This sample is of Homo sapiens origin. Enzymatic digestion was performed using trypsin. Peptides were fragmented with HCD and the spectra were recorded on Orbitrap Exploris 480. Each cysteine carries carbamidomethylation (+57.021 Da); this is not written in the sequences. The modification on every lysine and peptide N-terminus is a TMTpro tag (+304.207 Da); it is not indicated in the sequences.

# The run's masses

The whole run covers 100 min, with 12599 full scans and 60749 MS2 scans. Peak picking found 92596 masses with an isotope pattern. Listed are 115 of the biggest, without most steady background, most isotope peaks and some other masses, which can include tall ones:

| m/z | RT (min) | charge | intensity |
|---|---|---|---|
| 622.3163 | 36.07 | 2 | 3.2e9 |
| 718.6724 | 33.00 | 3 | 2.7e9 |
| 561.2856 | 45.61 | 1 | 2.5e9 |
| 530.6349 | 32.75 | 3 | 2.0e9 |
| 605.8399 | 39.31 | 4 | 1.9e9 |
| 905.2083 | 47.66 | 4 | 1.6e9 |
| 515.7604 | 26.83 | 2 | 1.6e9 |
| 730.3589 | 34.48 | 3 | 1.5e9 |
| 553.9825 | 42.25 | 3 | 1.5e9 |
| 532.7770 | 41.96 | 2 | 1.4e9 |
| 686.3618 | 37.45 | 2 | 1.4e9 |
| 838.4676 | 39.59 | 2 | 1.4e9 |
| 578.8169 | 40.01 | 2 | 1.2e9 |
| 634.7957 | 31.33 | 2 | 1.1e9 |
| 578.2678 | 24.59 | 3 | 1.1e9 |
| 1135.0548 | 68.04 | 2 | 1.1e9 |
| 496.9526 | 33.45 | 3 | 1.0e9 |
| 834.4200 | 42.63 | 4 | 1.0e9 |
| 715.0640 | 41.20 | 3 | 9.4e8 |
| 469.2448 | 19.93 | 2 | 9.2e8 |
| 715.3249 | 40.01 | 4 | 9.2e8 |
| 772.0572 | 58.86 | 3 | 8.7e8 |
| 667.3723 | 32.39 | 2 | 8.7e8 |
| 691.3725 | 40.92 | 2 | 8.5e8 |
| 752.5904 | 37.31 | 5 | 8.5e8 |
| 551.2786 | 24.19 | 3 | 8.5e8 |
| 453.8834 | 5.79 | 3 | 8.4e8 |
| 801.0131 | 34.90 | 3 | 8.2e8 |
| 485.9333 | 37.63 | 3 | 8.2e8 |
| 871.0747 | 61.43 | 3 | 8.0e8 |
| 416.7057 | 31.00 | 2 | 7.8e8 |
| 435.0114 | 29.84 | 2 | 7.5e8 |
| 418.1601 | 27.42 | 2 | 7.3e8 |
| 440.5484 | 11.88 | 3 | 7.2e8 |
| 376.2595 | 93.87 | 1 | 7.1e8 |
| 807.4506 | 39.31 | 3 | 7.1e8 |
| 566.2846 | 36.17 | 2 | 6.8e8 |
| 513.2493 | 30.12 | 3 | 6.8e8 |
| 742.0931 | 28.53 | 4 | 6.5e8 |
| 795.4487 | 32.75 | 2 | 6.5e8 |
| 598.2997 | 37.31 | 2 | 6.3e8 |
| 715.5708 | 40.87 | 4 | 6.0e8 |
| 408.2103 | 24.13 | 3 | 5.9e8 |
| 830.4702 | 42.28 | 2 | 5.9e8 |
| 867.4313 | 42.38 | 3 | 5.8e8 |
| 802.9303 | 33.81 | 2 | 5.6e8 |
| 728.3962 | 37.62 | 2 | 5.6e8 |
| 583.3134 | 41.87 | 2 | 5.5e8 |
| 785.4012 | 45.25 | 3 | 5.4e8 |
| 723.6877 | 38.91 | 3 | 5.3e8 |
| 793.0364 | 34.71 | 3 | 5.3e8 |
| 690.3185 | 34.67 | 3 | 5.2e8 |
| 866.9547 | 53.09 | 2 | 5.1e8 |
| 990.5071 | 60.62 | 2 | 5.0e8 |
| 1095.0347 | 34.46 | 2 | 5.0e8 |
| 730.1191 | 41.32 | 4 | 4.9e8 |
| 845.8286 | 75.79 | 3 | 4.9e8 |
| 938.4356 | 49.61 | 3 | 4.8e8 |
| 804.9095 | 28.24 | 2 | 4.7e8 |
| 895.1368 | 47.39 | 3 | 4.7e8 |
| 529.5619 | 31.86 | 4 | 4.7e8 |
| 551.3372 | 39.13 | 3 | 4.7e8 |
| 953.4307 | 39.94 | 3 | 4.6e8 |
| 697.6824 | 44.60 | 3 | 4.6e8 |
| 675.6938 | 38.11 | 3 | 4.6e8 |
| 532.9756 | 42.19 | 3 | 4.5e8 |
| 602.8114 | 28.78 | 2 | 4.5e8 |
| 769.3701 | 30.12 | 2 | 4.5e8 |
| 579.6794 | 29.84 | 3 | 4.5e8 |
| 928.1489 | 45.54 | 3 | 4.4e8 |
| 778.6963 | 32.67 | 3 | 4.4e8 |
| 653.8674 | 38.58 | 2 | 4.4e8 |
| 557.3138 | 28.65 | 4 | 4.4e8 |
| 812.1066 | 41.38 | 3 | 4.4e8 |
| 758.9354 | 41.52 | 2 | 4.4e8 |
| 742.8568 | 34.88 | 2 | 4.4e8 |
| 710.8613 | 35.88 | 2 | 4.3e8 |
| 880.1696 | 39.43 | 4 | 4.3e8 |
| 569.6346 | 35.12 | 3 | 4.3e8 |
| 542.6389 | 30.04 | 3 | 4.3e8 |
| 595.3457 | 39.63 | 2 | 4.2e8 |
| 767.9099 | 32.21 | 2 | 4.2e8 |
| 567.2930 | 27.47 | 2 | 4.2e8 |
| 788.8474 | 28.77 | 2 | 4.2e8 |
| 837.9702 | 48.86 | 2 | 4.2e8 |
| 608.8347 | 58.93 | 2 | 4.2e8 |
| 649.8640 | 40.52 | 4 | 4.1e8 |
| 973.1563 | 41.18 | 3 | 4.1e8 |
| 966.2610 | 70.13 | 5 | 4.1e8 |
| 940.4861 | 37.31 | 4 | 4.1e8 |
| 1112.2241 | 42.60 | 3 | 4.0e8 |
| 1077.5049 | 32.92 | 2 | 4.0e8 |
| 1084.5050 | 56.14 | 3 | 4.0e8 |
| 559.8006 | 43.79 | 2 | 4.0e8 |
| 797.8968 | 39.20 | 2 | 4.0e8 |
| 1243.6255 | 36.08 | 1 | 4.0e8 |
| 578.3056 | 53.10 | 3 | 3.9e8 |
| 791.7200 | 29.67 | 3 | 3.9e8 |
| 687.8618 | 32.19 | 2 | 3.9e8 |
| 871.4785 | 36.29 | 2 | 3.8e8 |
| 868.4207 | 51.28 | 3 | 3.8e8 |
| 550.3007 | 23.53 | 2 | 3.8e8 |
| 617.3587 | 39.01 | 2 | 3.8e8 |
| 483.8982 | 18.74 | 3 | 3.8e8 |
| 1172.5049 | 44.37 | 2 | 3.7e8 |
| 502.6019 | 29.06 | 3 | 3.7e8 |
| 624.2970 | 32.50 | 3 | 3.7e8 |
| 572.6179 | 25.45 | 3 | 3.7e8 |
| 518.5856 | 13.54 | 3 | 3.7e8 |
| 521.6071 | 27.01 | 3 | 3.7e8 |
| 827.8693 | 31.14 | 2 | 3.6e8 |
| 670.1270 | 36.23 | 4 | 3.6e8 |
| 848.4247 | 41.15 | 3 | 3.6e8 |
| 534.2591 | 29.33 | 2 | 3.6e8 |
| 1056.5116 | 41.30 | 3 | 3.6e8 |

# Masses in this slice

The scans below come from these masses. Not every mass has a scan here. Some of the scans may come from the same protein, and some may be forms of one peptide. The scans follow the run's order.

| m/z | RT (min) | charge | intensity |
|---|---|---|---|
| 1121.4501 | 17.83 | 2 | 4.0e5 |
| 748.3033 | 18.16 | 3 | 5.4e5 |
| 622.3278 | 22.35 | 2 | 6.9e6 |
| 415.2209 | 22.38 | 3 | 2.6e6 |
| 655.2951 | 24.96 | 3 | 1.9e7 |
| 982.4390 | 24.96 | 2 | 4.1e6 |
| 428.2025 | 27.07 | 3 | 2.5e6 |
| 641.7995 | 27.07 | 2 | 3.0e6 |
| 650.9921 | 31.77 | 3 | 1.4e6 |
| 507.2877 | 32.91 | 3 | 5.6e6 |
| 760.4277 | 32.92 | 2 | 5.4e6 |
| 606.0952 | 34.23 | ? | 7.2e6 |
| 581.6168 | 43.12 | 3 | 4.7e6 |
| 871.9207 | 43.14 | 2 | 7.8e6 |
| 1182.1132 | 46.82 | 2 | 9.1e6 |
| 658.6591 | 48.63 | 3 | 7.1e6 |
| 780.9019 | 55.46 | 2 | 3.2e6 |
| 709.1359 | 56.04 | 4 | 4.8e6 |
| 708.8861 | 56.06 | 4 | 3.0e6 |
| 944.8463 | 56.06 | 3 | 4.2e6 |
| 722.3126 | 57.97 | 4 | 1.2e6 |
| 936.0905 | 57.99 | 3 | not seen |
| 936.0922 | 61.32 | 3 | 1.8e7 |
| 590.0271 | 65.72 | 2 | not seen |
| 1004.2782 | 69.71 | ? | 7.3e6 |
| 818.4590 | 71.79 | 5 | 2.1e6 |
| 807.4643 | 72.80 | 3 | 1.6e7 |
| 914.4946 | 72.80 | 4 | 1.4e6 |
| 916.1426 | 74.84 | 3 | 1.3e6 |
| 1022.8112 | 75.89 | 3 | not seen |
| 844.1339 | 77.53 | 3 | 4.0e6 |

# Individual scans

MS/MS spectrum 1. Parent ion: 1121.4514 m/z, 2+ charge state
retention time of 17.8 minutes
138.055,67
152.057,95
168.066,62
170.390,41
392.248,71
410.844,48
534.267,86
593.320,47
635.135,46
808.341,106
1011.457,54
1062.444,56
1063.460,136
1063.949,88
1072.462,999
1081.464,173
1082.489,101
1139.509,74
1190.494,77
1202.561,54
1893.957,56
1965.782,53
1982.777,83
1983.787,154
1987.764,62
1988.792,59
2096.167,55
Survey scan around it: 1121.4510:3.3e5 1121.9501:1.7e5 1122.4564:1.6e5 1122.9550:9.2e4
Proposed peptides:
  SGGSGGCSGAGGAS[Phospho]NCGTGSGR (85%)
  something unlisted (15%)
From: Signal peptidase complex subunit 2 (SPCS2, Q15005)
Peak identities:
534.267 y6+
808.341 y8+
392.248 b1+
593.320 b4+
1011.457 b9+
1082.489 b10+
1139.509 b11+
1062.444 y12-H3PO4+
1190.494 y14-H3PO4+
1072.462 precursor-H3PO4++

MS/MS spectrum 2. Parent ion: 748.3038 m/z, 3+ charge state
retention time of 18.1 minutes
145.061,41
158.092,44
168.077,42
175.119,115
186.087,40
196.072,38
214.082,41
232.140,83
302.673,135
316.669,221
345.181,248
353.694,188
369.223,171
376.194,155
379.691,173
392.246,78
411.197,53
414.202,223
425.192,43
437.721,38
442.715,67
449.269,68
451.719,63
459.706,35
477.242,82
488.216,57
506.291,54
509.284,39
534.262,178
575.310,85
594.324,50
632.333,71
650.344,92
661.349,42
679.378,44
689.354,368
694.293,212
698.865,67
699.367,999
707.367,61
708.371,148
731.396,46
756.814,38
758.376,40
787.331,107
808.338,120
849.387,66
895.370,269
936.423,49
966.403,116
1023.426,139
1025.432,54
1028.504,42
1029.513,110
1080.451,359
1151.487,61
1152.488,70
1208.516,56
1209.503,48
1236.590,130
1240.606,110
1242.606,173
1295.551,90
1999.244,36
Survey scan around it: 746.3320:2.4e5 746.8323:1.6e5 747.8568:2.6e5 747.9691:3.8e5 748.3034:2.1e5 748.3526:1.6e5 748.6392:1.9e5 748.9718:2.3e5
Proposed peptides:
  SGGS[Phospho]GGCSGAGGASNCGTGSGR as its M+1 isotope (99%)
From: Signal peptidase complex subunit 2 (SPCS2, Q15005)
Peak identities:
175.119 y1+
232.140 y2+
376.194 y4+
477.242 y5+
534.262 y6+
694.293 y7+
808.338 y8+
895.370 y9+
966.403 y10+
1023.426 y11+
1080.451 y12+
1151.487 y13+
1208.516 y14+
1295.551 y15+
392.246 b1+
449.269 b2+
506.291 b3+
787.331 b6+
158.092 y1-NH3+
575.310 b4-H3PO4+
632.333 b5-H3PO4+
689.354 b6-H3PO4+
849.387 b7-H3PO4+
936.423 b8-H3PO4+
145.061 int(SG)
186.087 int(GAG)
1152.488 y13+ M+1

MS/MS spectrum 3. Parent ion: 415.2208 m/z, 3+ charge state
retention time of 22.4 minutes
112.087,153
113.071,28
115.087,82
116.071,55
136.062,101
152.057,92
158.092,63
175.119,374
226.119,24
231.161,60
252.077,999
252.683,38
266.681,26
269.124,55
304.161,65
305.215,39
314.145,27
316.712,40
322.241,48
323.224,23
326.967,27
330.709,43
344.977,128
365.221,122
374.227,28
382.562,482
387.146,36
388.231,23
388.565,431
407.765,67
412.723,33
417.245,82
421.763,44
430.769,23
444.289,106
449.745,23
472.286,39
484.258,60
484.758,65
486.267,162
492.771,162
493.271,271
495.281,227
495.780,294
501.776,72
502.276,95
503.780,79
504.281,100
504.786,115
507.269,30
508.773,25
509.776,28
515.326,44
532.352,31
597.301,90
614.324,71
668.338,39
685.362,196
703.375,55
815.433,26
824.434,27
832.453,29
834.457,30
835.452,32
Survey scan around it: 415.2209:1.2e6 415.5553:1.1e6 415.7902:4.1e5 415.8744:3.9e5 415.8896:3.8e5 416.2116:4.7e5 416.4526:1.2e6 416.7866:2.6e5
Proposed peptides:
  RAQS[Phospho]IER (99%)
From: Etoposide-induced protein 2.4 homolog (EI24, O14681)
Peak identities:
175.119 y1+
304.161 y2+
417.245 y3+
231.161 b1++
532.352 b2+
266.681 b2++
330.709 b3++
158.092 y1-NH3+
486.267 y4-H3PO4+
614.324 y5-H3PO4+
685.362 y6-H3PO4+
515.326 b2-NH3+
365.221 b4-H3PO4++
421.763 b5-H3PO4++
382.562 precursor-H3PO4+++
112.087 imm R-NH3
305.215 cleaved tag

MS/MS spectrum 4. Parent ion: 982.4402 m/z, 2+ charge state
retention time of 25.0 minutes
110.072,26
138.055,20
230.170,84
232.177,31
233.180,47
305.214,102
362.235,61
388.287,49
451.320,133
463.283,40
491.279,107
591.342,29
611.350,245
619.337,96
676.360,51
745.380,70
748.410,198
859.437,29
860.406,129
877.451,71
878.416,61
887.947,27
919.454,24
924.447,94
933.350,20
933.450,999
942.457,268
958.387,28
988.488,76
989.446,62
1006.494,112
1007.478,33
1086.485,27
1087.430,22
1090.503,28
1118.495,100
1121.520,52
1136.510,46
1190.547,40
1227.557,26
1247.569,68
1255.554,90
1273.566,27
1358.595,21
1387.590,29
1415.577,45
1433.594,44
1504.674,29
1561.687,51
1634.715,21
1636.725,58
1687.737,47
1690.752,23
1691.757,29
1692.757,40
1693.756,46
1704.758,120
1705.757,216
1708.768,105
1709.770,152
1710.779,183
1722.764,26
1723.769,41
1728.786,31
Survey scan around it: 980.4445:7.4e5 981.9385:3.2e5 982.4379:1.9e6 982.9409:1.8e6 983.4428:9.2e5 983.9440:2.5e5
Proposed peptides:
  GEQGS[Phospho]DEEHCK (99%)
From: Protein timeless homolog (TIMELESS, Q9UNS1)
Peak identities:
451.320 y1+
611.350 y2+
748.410 y3+
877.451 y4+
1006.494 y5+
1121.520 y6+
362.235 b1+
491.279 b2+
619.337 b3+
676.360 b4+
958.387 b6+
1087.430 b7+
859.437 y4-H2O+
988.488 y5-H2O+
1190.547 y7-H3PO4+
1247.569 y8-H3PO4+
1504.674 y10-H3PO4+
745.380 b5-H3PO4+
860.406 b6-H3PO4+
989.446 b7-H3PO4+
1118.495 b8-H3PO4+
1255.554 b9-H3PO4+
1415.577 b10-H3PO4+
463.283 a2+
591.342 a3+
933.450 precursor-H3PO4++
110.072 imm H
305.214 cleaved tag

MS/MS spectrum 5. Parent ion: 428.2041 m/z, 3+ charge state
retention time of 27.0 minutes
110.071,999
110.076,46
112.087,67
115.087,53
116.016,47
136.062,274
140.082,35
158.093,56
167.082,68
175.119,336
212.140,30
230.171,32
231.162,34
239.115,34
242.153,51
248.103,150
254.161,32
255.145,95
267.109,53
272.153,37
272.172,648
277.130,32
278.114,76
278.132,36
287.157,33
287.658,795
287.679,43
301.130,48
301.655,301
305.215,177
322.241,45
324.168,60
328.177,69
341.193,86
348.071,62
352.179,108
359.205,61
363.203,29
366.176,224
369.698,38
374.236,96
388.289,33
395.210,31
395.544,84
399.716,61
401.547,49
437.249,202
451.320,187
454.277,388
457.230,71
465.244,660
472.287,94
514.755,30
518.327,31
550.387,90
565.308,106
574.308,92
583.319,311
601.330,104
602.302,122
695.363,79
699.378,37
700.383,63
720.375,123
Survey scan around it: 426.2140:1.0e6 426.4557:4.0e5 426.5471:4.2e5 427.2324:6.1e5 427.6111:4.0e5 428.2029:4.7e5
Proposed peptides:
  CHELS[Phospho]PR (99%)
From: Testin (TES, Q9UGI8)
Peak identities:
175.119 y1+
272.172 y2+
465.244 b1+
602.302 b2+
301.655 b2++
366.176 b3++
158.093 y1-NH3+
254.161 y2-H2O+
255.145 y2-NH3+
341.193 y3-H3PO4+
454.277 y4-H3PO4+
583.319 y5-H3PO4+
720.375 y6-H3PO4+
457.230 b5-H3PO4++
437.249 a1+
574.308 a2+
395.544 precursor-H3PO4+++
239.115 int(HE-CO)
267.109 int(HE)
110.071 imm H
112.087 imm R-NH3
305.215 cleaved tag

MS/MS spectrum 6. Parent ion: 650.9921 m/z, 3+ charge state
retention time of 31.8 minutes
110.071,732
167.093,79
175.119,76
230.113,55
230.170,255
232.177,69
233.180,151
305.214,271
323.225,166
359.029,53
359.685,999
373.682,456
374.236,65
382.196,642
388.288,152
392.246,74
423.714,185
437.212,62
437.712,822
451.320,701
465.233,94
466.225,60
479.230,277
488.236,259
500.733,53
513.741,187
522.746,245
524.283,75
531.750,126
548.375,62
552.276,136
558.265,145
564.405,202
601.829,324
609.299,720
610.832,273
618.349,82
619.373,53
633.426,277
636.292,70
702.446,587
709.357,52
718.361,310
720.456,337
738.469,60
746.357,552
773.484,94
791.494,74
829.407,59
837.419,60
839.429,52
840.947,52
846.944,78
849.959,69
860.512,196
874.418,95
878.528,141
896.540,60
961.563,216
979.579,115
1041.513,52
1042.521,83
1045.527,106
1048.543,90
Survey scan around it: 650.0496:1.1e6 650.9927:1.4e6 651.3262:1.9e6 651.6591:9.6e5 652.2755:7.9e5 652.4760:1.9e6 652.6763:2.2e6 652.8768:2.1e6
Proposed peptides:
  SCGHQTSASS[Phospho]LK (50%)
  SCGHQT[Phospho]SASSLK (25%)
  SCGHQTS[Phospho]ASSLK (20%)
Too few site-determining ions to place the modification firmly.
From: Ras-related GTP-binding protein C (RRAGC, Q9HB90)
Peak identities for the first candidate:
451.320 y1+
564.405 y2+
392.246 b1+
552.276 b2+
609.299 b3+
746.357 b4+
373.682 b4++
874.418 b5+
437.712 b5++
488.236 b6++
531.750 b7++
633.426 y3-H3PO4+
720.456 y4-H3PO4+
791.494 y5-H3PO4+
878.528 y6-H3PO4+
979.579 y7-H3PO4+
479.230 b6-H2O++
522.746 b7-H2O++
558.265 b8-H2O++
524.283 a2+
718.361 a4+
230.113 int(QT)
110.071 imm H
305.214 cleaved tag

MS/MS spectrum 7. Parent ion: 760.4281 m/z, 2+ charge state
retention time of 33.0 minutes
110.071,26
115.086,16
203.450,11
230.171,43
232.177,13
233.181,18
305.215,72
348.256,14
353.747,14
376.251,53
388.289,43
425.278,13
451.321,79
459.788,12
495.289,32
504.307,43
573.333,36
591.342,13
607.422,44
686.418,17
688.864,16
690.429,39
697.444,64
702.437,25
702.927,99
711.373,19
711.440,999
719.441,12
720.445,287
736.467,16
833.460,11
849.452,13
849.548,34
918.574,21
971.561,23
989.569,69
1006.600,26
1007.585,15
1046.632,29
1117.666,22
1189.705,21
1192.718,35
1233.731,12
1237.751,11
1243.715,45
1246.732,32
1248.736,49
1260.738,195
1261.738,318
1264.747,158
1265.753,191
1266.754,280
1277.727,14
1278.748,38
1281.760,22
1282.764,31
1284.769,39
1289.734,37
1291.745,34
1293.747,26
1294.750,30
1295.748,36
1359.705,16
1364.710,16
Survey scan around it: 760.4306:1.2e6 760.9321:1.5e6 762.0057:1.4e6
Proposed peptides:
  AQS[Phospho]IERK (99%)
From: Etoposide-induced protein 2.4 homolog (EI24, O14681)
Peak identities:
451.321 y1+
607.422 y2+
736.467 y3+
849.548 y4+
425.278 y4++
376.251 b1+
504.307 b2+
719.441 y3-NH3+
918.574 y5-H3PO4+
459.788 y5-H3PO4++
1046.632 y6-H3PO4+
573.333 b3-H3PO4+
686.418 b4-H3PO4+
971.561 b6-H3PO4+
348.256 a1+
711.440 precursor-H3PO4++
305.215 cleaved tag

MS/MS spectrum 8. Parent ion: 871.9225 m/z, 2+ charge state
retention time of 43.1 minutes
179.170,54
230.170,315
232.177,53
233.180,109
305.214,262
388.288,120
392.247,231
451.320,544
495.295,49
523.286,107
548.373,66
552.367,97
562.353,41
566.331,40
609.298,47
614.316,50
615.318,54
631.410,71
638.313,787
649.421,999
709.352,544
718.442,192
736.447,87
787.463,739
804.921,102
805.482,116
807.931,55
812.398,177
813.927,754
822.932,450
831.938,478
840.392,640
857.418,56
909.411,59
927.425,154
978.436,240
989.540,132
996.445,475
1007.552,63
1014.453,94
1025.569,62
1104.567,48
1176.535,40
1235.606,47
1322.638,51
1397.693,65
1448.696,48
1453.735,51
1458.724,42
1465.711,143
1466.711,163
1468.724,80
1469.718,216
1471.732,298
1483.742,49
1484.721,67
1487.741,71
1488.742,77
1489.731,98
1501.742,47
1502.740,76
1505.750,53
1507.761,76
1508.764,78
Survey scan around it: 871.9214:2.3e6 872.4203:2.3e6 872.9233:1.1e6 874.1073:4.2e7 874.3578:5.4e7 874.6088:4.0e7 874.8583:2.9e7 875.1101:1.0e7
Proposed peptides:
  SMDAMSS[Phospho]PTK (98%)
From: Microtubule-actin cross-linking factor 1, isoforms 1/2/3/4/5 (MACF1, Q9UPN3)
Peak identities:
451.320 y1+
552.367 y2+
649.421 y3+
392.247 b1+
523.286 b2+
638.313 b3+
709.352 b4+
840.392 b5+
927.425 b6+
631.410 y3-H2O+
718.442 y4-H3PO4+
805.482 y5-H3PO4+
1007.552 y7-H3PO4+
909.411 b6-H2O+
996.445 b7-H3PO4+
495.295 a2+
812.398 a5+
822.932 precursor-H3PO4++
305.214 cleaved tag

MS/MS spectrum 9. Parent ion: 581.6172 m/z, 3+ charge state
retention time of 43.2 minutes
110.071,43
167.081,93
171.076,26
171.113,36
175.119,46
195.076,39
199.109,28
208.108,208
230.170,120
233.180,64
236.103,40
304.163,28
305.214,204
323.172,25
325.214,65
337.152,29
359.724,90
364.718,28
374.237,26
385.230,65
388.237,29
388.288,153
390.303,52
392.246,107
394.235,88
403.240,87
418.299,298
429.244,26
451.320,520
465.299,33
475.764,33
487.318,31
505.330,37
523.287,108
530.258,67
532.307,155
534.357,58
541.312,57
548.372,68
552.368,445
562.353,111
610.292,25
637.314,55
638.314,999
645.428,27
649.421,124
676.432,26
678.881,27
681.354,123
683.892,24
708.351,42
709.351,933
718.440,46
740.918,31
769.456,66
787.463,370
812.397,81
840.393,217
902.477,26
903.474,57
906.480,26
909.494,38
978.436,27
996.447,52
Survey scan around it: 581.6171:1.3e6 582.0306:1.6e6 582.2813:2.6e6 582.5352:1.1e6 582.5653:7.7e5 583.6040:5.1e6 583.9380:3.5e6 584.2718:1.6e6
The same neutral mass as scan 8, at another charge and at about the same time. Recurring here: scan 8's b1+, b2+, b3+, b4+, b5+, y1+, y2+ and y3+.
Proposed peptides:
  SMDAMSS[Phospho]PTK (98%)
From: Microtubule-actin cross-linking factor 1, isoforms 1/2/3/4/5 (MACF1, Q9UPN3)
Peak identities:
451.320 y1+
552.368 y2+
649.421 y3+
325.214 y3++
392.246 b1+
523.287 b2+
638.314 b3+
709.351 b4+
840.393 b5+
534.357 y2-H2O+
718.440 y4-H3PO4+
359.724 y4-H3PO4++
403.240 y5-H3PO4++
996.447 b7-H3PO4+
681.354 a4+
812.397 a5+
171.113 int(PT-CO)
199.109 int(PT)
305.214 cleaved tag

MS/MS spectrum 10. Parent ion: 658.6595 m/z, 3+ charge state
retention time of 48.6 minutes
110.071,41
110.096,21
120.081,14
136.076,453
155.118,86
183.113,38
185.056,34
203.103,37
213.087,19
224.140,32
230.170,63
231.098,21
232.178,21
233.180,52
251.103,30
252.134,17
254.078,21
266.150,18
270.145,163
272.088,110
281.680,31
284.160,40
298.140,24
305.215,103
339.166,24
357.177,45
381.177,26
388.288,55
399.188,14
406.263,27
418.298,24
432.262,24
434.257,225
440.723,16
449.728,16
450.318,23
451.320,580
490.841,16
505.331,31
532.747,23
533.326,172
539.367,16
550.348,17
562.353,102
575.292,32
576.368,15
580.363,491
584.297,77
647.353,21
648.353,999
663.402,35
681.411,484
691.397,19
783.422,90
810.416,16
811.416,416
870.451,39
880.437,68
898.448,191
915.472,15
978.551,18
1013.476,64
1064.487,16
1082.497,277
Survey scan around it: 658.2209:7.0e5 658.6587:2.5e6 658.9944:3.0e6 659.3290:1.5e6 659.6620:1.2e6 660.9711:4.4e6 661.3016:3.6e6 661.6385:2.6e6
Proposed peptides:
  EVDYSDS[Phospho]LTEK (99%)
From: SWI/SNF-related matrix-associated actin-dependent regulator of chromatin subfamily A member 4 (SMARCA4, P51532)
Peak identities:
451.320 y1+
580.363 y2+
681.411 y3+
434.257 b1+
533.326 b2+
648.353 b3+
811.416 b4+
898.448 b5+
1013.476 b6+
562.353 y2-H2O+
281.680 y2-H2O++
663.402 y3-H2O+
432.262 y5-H3PO4++
978.551 y6-H3PO4+
880.437 b5-H2O+
1082.497 b7-H3PO4+
406.263 a1+
505.331 a2+
783.422 a4+
870.451 a5+
203.103 int(TE-CO)
213.087 int(TE-H2O)
231.098 int(TE)
251.103 int(YS)
136.076 imm Y
305.215 cleaved tag

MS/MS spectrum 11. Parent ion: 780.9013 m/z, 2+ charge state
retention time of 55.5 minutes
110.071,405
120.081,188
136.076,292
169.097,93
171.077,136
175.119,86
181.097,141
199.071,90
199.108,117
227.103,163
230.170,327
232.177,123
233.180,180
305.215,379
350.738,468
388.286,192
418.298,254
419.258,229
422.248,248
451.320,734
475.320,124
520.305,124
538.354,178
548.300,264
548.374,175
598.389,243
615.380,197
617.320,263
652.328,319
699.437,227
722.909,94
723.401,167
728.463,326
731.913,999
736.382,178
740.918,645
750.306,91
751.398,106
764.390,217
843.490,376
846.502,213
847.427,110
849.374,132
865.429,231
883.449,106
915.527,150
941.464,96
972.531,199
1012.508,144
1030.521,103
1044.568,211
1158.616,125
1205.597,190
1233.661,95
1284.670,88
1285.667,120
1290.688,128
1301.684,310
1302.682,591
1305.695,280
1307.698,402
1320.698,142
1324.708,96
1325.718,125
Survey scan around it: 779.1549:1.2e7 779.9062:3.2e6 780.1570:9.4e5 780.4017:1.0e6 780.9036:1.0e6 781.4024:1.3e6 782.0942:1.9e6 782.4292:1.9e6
Proposed peptides:
  NES[Phospho]FTFK (99%)
From: Protein kinase C alpha type (PRKCA, P17252)
Peak identities:
451.320 y1+
598.389 y2+
699.437 y3+
846.502 y4+
419.258 b1+
548.300 b2+
915.527 y5-H3PO4+
1044.568 y6-H3PO4+
617.320 b3-H3PO4+
764.390 b4-H3PO4+
1012.508 b6-H3PO4+
520.305 a2+
731.913 precursor-H3PO4++
120.081 imm F
305.215 cleaved tag

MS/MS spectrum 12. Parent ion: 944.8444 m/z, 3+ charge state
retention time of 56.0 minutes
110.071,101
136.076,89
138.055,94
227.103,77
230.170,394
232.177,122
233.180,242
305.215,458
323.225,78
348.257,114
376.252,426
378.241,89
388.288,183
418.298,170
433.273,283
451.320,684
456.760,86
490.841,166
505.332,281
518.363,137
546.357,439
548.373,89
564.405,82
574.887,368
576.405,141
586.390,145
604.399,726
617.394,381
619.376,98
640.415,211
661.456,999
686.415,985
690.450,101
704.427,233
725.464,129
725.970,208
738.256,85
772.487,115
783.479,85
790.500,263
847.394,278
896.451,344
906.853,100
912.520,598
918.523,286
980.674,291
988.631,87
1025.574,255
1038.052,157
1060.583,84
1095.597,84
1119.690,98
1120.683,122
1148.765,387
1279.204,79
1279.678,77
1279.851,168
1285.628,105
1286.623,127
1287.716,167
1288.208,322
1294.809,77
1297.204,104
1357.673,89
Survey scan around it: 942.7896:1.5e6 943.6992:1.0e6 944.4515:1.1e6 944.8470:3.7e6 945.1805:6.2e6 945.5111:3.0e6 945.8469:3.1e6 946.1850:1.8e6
Proposed peptides:
  AGLAS[Phospho]PEEEDAVGKEPLK (99%)
From: Protein timeless homolog (TIMELESS, Q9UNS1)
Peak identities:
451.320 y1+
564.405 y2+
661.456 y3+
790.500 y4+
640.415 y6++
725.464 y8++
376.252 b1+
433.273 b2+
546.357 b3+
617.394 b4+
772.487 y4-H2O+
686.415 b5-H3PO4+
912.520 b7-H3PO4+
1285.628 b10-H3PO4+
348.257 a1+
518.363 a3+
227.103 int(PE)
619.376 int(GKE)
305.215 cleaved tag
725.970 y8++ M+1
1286.623 b10-H3PO4+ M+1

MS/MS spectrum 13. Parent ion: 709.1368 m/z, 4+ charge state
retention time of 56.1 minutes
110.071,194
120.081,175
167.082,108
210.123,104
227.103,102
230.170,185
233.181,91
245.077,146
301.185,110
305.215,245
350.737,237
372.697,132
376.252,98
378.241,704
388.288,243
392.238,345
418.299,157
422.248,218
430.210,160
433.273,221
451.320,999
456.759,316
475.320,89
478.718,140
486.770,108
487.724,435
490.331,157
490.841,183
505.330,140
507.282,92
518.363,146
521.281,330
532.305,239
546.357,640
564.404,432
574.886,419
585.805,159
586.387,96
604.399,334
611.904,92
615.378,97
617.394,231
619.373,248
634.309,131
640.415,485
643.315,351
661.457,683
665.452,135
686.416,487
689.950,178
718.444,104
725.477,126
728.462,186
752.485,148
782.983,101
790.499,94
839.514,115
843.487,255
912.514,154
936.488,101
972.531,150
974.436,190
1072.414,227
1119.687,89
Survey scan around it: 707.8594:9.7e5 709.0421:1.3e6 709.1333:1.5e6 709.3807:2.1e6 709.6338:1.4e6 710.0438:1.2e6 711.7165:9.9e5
Proposed peptides:
  AGLAS[Phospho]PEEEDAVGKEPLK as its M+1 isotope (99%)
From: Protein timeless homolog (TIMELESS, Q9UNS1)
Peak identities:
451.320 y1+
564.404 y2+
661.457 y3+
790.499 y4+
611.904 y5++
640.415 y6++
689.950 y7++
782.983 y9++
376.252 b1+
433.273 b2+
546.357 b3+
617.394 b4+
686.416 b5-H3PO4+
912.514 b7-H3PO4+
518.363 a3+
619.373 int(GKE)
718.444 int(VGKE)
305.215 cleaved tag

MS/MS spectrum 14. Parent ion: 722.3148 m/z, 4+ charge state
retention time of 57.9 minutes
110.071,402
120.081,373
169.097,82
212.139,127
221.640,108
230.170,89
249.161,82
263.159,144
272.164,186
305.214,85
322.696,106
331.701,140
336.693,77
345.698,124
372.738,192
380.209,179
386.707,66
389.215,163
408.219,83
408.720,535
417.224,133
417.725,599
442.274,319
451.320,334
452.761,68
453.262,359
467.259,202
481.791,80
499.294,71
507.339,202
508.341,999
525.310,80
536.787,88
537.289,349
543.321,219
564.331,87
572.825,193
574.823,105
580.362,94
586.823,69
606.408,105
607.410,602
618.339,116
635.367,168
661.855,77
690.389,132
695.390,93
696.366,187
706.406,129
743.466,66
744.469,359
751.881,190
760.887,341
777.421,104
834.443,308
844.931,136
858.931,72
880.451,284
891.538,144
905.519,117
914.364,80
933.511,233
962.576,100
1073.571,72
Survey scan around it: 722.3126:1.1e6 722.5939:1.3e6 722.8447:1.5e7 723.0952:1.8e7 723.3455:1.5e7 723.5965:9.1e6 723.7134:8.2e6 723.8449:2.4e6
Proposed peptides:
  TSAAACAVT[Phospho]DLS[Phospho]DDSDFDEK (35%)
  TSAAACAVTDLS[Phospho]DDS[Phospho]DFDEK (30%)
  TSAAACAVT[Phospho]DLSDDS[Phospho]DFDEK (20%)
Too few site-determining ions to place the modification firmly.
From: Something about silencing protein 10 (UTP3, Q9NQZ2)
Peak identities for the first candidate:
451.320 y1+
580.362 y2+
695.390 y3+
564.331 b3+
635.367 b4+
706.406 b5+
120.081 imm F
305.214 cleaved tag

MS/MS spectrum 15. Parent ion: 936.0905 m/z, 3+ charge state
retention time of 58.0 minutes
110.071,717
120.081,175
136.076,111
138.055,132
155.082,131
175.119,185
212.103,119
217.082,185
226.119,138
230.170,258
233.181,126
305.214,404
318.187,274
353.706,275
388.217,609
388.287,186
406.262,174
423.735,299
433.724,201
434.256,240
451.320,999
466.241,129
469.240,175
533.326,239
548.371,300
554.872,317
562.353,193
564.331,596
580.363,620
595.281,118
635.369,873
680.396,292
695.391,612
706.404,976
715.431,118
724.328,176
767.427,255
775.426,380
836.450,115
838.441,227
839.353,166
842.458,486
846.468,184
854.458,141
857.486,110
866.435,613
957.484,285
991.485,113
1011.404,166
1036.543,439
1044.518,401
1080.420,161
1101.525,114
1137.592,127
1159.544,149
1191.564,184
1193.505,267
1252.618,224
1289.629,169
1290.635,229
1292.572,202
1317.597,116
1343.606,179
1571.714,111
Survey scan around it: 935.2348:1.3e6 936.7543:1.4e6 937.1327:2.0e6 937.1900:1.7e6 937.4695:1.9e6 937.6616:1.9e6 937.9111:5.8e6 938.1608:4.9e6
Proposed peptides:
  TSAAACAVTDLS[Phospho]DDSDFDEK (99%)
From: Something about silencing protein 10 (UTP3, Q9NQZ2)
Peak identities:
451.320 y1+
580.363 y2+
695.391 y3+
842.458 y4+
957.484 y5+
1044.518 y6+
1159.544 y7+
406.262 b1+
564.331 b3+
635.369 b4+
706.404 b5+
866.435 b6+
1036.543 b8+
1137.592 b9+
1252.618 b10+
562.353 y2-H2O+
1571.714 y11-H3PO4+
838.441 a6+
217.082 int(TD)
120.081 imm F
305.214 cleaved tag

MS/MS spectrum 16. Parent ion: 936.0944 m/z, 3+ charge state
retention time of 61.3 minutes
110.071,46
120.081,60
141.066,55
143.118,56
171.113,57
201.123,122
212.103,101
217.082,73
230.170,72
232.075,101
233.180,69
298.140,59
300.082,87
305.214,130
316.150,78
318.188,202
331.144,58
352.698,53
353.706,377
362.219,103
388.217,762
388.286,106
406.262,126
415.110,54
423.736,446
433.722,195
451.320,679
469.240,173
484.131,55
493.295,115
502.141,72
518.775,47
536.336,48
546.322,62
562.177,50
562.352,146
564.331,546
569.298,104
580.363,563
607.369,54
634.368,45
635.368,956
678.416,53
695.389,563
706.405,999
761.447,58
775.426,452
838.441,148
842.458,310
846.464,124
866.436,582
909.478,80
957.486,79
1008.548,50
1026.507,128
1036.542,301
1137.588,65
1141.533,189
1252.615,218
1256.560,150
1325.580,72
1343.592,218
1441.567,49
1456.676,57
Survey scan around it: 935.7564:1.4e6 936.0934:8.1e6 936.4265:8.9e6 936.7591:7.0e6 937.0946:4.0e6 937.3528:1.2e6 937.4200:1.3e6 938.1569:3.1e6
The same precursor as scan 15, but 3 min later. A modification may sit on another residue here, which would move the fragments between the two sites. Shared peaks include scan 15's b8+, b9+, b10+, y1+, y2+, y3+, y4+ and y5+.
Proposed peptides:
  TSAAACAVTDLSDDS[Phospho]DFDEK (99%)
From: Something about silencing protein 10 (UTP3, Q9NQZ2)
Peak identities:
451.320 y1+
580.363 y2+
695.389 y3+
842.458 y4+
957.486 y5+
1441.567 y9+
406.262 b1+
493.295 b2+
564.331 b3+
635.368 b4+
706.405 b5+
866.436 b6+
1036.542 b8+
1137.588 b9+
1252.615 b10+
562.352 y2-H2O+
1026.507 y6-H3PO4+
1141.533 y7-H3PO4+
1256.560 y8-H3PO4+
1343.592 y9-H3PO4+
1456.676 y10-H3PO4+
546.322 b3-H2O+
536.336 a3+
607.369 a4+
838.441 a6+
1008.548 a8+
143.118 int(AV-CO)
171.113 int(AV)
201.123 int(VT)
217.082 int(TD)
232.075 int(AC)
298.140 int(VTD-H2O)
316.150 int(VTD)
331.144 int(CAV)
120.081 imm F
305.214 cleaved tag

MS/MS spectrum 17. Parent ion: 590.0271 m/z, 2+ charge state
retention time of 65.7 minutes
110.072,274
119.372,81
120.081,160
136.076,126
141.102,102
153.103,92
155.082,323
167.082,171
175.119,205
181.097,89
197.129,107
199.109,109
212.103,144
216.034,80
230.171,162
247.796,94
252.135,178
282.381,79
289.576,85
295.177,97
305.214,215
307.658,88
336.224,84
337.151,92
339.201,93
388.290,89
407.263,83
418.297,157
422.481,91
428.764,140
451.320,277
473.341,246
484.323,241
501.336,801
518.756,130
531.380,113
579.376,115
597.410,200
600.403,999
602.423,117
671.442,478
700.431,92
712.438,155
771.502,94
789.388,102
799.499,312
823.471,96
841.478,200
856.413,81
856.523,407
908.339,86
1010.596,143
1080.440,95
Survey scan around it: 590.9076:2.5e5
Proposed peptides: unknown

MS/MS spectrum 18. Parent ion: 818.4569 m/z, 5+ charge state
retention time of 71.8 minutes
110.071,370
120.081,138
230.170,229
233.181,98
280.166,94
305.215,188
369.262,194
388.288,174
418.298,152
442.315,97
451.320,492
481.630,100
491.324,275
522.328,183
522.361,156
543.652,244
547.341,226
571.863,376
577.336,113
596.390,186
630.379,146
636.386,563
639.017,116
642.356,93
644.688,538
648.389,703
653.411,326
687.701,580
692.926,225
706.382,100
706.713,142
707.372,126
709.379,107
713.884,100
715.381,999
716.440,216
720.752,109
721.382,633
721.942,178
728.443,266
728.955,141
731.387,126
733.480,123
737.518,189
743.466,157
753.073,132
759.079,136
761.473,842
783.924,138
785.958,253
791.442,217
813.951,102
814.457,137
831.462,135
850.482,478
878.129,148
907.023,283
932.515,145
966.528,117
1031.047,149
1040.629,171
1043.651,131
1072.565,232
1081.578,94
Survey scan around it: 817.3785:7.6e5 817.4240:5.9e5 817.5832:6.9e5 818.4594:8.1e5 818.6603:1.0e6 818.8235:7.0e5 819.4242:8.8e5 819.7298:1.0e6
Proposed peptides:
  KPFPINHGETSDETLLEDAIEVCKK as its M+1 isotope (99%)
From: Ubiquitin carboxyl-terminal hydrolase isozyme L3 (UCHL3, P15374)
Peak identities:
451.320 y1+
442.315 y2++
1043.651 y3+
522.328 y3++
571.863 y4++
636.386 y5++
692.926 y6++
728.443 y7++
785.958 y8++
850.482 y9++
907.023 y10++
737.518 b1+
369.262 b1++
491.324 b3++
596.390 b5++
653.411 b6++
721.942 b7++
481.630 b7+++
543.652 b9+++
577.336 b10+++
966.528 b12++
644.688 b12+++
1031.047 b13++
687.701 b13+++
1081.578 b14++
721.382 b14+++
759.079 b15+++
878.129 b18+++
1072.565 b14-H2O++
110.071 imm H
120.081 imm F
305.215 cleaved tag

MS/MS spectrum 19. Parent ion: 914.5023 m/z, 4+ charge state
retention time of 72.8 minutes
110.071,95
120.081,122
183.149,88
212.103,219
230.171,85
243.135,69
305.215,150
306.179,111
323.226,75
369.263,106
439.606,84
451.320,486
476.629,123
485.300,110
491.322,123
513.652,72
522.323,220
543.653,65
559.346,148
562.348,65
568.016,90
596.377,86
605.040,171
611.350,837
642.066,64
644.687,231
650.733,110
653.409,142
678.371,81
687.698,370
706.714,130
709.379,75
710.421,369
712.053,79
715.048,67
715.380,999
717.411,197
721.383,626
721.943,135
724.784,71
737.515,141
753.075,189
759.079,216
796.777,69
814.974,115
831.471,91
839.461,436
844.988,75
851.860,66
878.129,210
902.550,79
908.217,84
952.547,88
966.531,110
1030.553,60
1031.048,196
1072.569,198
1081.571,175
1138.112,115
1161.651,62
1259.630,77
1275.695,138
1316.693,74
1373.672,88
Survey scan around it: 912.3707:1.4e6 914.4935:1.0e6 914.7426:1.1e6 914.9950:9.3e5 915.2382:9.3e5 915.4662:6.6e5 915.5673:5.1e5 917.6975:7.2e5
Proposed peptides:
  KPFPINHGETSDETLLEDAIEVCK (90%)
From: Ubiquitin carboxyl-terminal hydrolase isozyme L3 (UCHL3, P15374)
Peak identities:
451.320 y1+
611.350 y2+
306.179 y2++
710.421 y3+
839.461 y4+
952.547 y5+
737.515 b1+
369.263 b1++
491.322 b3++
653.409 b6++
721.943 b7++
814.974 b9++
543.653 b9+++
966.531 b12++
644.687 b12+++
1031.048 b13++
687.698 b13+++
1081.571 b14++
721.383 b14+++
1138.112 b15++
759.079 b15+++
796.777 b16+++
1316.693 b18++
878.129 b18+++
1072.569 b14-H2O++
243.135 int(LE)
110.071 imm H
120.081 imm F
305.215 cleaved tag

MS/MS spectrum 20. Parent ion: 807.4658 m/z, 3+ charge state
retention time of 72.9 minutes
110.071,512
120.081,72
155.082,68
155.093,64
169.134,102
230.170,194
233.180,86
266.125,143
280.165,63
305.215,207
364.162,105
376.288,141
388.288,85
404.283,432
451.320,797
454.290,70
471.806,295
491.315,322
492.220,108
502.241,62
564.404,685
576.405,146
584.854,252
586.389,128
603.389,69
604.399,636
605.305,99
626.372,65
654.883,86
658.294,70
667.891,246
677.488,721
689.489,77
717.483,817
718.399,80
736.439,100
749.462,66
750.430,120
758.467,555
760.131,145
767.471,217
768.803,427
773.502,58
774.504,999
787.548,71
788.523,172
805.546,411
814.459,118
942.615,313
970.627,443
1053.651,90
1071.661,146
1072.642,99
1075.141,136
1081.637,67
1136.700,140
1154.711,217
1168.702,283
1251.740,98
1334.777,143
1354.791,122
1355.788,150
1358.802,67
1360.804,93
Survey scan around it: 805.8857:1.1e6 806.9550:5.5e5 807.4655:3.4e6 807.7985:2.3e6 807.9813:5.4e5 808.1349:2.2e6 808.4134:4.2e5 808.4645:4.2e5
Proposed peptides:
  VSLLGPVTT[Phospho]PEHQLLK (98%)
From: Rac GTPase-activating protein 1 (RACGAP1, Q9H0H5)
Peak identities:
451.320 y1+
564.404 y2+
677.488 y3+
805.546 y4+
471.806 y5++
1168.702 y7+
584.854 y7++
404.283 b1+
491.315 b2+
604.399 b3+
717.483 b4+
774.504 b5+
970.627 b7+
788.523 y4-NH3+
626.372 y8-H3PO4++
586.389 b3-H2O+
1154.711 b9-H3PO4+
376.288 a1+
576.405 a3+
689.489 a4+
155.082 int(GP)
266.125 int(HQ)
364.162 int(PEH)
492.220 int(PEHQ)
605.305 int(PEHQL)
110.071 imm H
305.215 cleaved tag

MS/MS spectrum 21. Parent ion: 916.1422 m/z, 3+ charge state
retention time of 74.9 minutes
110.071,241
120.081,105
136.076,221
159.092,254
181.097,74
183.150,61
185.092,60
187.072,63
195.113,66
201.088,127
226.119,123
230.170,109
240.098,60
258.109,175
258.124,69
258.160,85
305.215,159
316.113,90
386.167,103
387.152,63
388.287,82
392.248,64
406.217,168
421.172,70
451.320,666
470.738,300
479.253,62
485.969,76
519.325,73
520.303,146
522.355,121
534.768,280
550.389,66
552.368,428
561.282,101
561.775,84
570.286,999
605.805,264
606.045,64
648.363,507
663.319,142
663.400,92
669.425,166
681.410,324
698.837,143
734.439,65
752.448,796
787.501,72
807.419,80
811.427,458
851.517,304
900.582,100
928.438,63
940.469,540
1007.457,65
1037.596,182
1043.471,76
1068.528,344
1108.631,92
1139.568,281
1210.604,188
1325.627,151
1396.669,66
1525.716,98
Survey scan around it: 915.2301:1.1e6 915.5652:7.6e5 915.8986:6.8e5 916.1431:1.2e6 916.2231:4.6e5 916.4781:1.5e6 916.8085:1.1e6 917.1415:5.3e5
Proposed peptides:
  SQQYEQAADAELAWVAETK (99%)
From: Microtubule-actin cross-linking factor 1, isoforms 1/2/3/4/5 (MACF1, Q9UPN3)
Peak identities:
451.320 y1+
552.368 y2+
681.410 y3+
752.448 y4+
851.517 y5+
1037.596 y6+
1108.631 y7+
392.248 b1+
520.303 b2+
648.363 b3+
811.427 b4+
940.469 b5+
1068.528 b6+
1139.568 b7+
1210.604 b8+
1325.627 b9+
1396.669 b10+
1525.716 b11+
663.400 y3-H2O+
734.439 y4-H2O+
187.072 int(AD)
201.088 int(AE)
240.098 int(EQ-H2O)
258.109 int(EQ)
258.124 int(AW)
316.113 int(DAE)
386.167 int(QAAD)
387.152 int(ADAE)
421.172 int(QYE)
136.076 imm Y
159.092 imm W
305.215 cleaved tag

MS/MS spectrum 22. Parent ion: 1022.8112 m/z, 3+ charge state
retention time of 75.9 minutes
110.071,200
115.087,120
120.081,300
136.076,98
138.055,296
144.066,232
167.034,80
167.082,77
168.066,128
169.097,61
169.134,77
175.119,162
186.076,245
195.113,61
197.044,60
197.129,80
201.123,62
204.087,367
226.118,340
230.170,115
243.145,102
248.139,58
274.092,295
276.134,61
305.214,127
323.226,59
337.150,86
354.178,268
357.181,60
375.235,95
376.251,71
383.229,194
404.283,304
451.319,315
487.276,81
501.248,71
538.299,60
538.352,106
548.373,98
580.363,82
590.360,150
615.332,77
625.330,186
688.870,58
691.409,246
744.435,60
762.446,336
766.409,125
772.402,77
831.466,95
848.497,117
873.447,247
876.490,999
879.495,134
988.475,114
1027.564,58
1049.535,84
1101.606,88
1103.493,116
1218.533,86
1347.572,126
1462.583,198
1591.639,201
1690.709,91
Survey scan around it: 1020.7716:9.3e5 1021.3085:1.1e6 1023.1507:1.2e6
Proposed peptides:
  VWTANPQQFVEDEDDDTFSYTVR (99%)
From: Importin-9 (IPO9, Q96P70)
Peak identities:
175.119 y1+
375.235 y3+
538.299 y4+
625.330 y5+
772.402 y6+
873.447 y7+
988.475 y8+
1103.493 y9+
1218.533 y10+
1347.572 y11+
1591.639 y13+
1690.709 y14+
404.283 b1+
590.360 b2+
691.409 b3+
762.446 b4+
876.490 b5+
1101.606 b7+
744.435 b4-H2O+
848.497 a5+
201.123 int(TV)
226.118 int(PQ)
248.139 int(QF-CO)
276.134 int(QF)
354.178 int(PQQ)
501.248 int(PQQF)
120.081 imm F
136.076 imm Y
305.214 cleaved tag

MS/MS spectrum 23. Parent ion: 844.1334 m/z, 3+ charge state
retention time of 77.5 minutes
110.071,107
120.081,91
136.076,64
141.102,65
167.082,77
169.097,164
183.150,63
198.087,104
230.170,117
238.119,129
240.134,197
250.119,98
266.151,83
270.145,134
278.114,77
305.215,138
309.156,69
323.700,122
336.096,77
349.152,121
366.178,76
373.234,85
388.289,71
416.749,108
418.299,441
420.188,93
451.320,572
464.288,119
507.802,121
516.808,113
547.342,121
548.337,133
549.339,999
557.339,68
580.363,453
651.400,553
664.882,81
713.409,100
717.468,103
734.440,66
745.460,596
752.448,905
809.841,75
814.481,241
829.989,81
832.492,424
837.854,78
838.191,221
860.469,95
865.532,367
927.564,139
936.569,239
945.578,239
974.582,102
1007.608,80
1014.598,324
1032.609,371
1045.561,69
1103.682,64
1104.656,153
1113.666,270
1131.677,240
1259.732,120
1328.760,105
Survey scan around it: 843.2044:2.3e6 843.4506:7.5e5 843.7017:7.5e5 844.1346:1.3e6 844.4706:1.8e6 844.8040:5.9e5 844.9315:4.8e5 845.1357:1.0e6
Proposed peptides:
  LMPVSLSVQS[Phospho]PAALTAEK (99%)
From: Protein HIRA (HIRA, P54198)
Peak identities:
451.320 y1+
580.363 y2+
651.400 y3+
752.448 y4+
865.532 y5+
936.569 y6+
1007.608 y7+
1104.656 y8+
418.299 b1+
549.339 b2+
745.460 b4+
832.492 b5+
945.578 b6+
1032.609 b7+
1131.677 b8+
1259.732 b9+
734.440 y4-H2O+
814.481 b5-H2O+
927.564 b6-H2O+
1014.598 b7-H2O+
1113.666 b8-H2O+
1328.760 b10-H3PO4+
717.468 a4+
1103.682 a8+
141.102 int(PA-CO)
169.097 int(PA)
240.134 int(PAA)
336.096 int(S[Phospho]PA)
305.215 cleaved tag

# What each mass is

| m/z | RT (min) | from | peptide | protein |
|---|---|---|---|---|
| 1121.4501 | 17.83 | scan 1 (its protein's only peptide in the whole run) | SGGSGGCSGAGGAS[Phospho]NCGTGSGR | SPCS2 (rests on one peptide) |
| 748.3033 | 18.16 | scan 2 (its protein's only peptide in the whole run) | SGGS[Phospho]GGCSGAGGASNCGTGSGR as its M+1 isotope | SPCS2 (rests on one peptide) |
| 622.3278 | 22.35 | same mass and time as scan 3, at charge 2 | RAQS[Phospho]IER | EI24 |
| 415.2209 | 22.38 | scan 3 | RAQS[Phospho]IER | EI24 |
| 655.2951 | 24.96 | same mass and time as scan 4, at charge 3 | GEQGS[Phospho]DEEHCK | TIMELESS |
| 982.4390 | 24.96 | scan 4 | GEQGS[Phospho]DEEHCK | TIMELESS |
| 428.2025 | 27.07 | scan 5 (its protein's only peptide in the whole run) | CHELS[Phospho]PR | TES (rests on one peptide) |
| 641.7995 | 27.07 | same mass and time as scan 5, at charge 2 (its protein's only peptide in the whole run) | CHELS[Phospho]PR | TES (rests on one peptide) |
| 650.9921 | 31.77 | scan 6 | SCGHQTSASS[Phospho]LK (site uncertain) | RRAGC |
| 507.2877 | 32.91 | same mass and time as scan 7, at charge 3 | AQS[Phospho]IERK | EI24 |
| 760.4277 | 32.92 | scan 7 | AQS[Phospho]IERK | EI24 |
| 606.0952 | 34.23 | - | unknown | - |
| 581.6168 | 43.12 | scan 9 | SMDAMSS[Phospho]PTK | MACF1 |
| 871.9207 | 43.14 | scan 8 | SMDAMSS[Phospho]PTK | MACF1 |
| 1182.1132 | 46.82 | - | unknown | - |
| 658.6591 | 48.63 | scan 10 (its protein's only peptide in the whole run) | EVDYSDS[Phospho]LTEK | SMARCA4 (rests on one peptide) |
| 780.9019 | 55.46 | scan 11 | NES[Phospho]FTFK | PRKCA |
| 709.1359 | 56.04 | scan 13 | AGLAS[Phospho]PEEEDAVGKEPLK as its M+1 isotope | TIMELESS |
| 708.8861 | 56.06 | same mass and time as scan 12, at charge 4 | AGLAS[Phospho]PEEEDAVGKEPLK | TIMELESS |
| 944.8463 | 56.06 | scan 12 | AGLAS[Phospho]PEEEDAVGKEPLK | TIMELESS |
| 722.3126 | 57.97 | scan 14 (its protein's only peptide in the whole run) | TSAAACAVT[Phospho]DLS[Phospho]DDSDFDEK (site uncertain) | UTP3 (rests on one peptide) |
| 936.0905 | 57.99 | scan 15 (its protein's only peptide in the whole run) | TSAAACAVTDLS[Phospho]DDSDFDEK | UTP3 (rests on one peptide) |
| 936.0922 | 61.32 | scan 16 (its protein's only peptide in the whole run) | TSAAACAVTDLSDDS[Phospho]DFDEK | UTP3 (rests on one peptide) |
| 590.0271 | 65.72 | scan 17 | unknown | - |
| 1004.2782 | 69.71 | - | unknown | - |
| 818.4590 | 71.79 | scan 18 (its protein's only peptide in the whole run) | KPFPINHGETSDETLLEDAIEVCKK as its M+1 isotope | UCHL3 (rests on one peptide) |
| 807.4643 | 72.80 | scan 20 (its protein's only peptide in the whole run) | VSLLGPVTT[Phospho]PEHQLLK | RACGAP1 (rests on one peptide) |
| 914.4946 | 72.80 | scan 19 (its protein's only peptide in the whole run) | KPFPINHGETSDETLLEDAIEVCK | UCHL3 (rests on one peptide) |
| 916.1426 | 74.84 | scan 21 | SQQYEQAADAELAWVAETK | MACF1 |
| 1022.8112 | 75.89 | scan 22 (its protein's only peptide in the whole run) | VWTANPQQFVEDEDDDTFSYTVR | IPO9 (rests on one peptide) |
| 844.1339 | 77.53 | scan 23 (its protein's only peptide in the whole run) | LMPVSLSVQS[Phospho]PAALTAEK | HIRA (rests on one peptide) |

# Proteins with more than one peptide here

- Scans 3 and 7: 2 peptides of Etoposide-induced protein 2.4 homolog (EI24, O14681). These scans cover residues 53-60 of its 340 residues.
- Scans 4, 12 and 13: 2 peptides of Protein timeless homolog (TIMELESS, Q9UNS1). These scans cover residues 1117-1127 and 1145-1162 of its 1208 residues.
- Scans 8, 9 and 21: 2 peptides of Microtubule-actin cross-linking factor 1, isoforms 1/2/3/4/5 (MACF1, Q9UPN3). These scans cover residues 4490-4499 and 5673-5691 of its 7388 residues.
- Scans 18 and 19: 2 peptides of Ubiquitin carboxyl-terminal hydrolase isozyme L3 (UCHL3, P15374). These scans cover residues 187-211 of its 230 residues.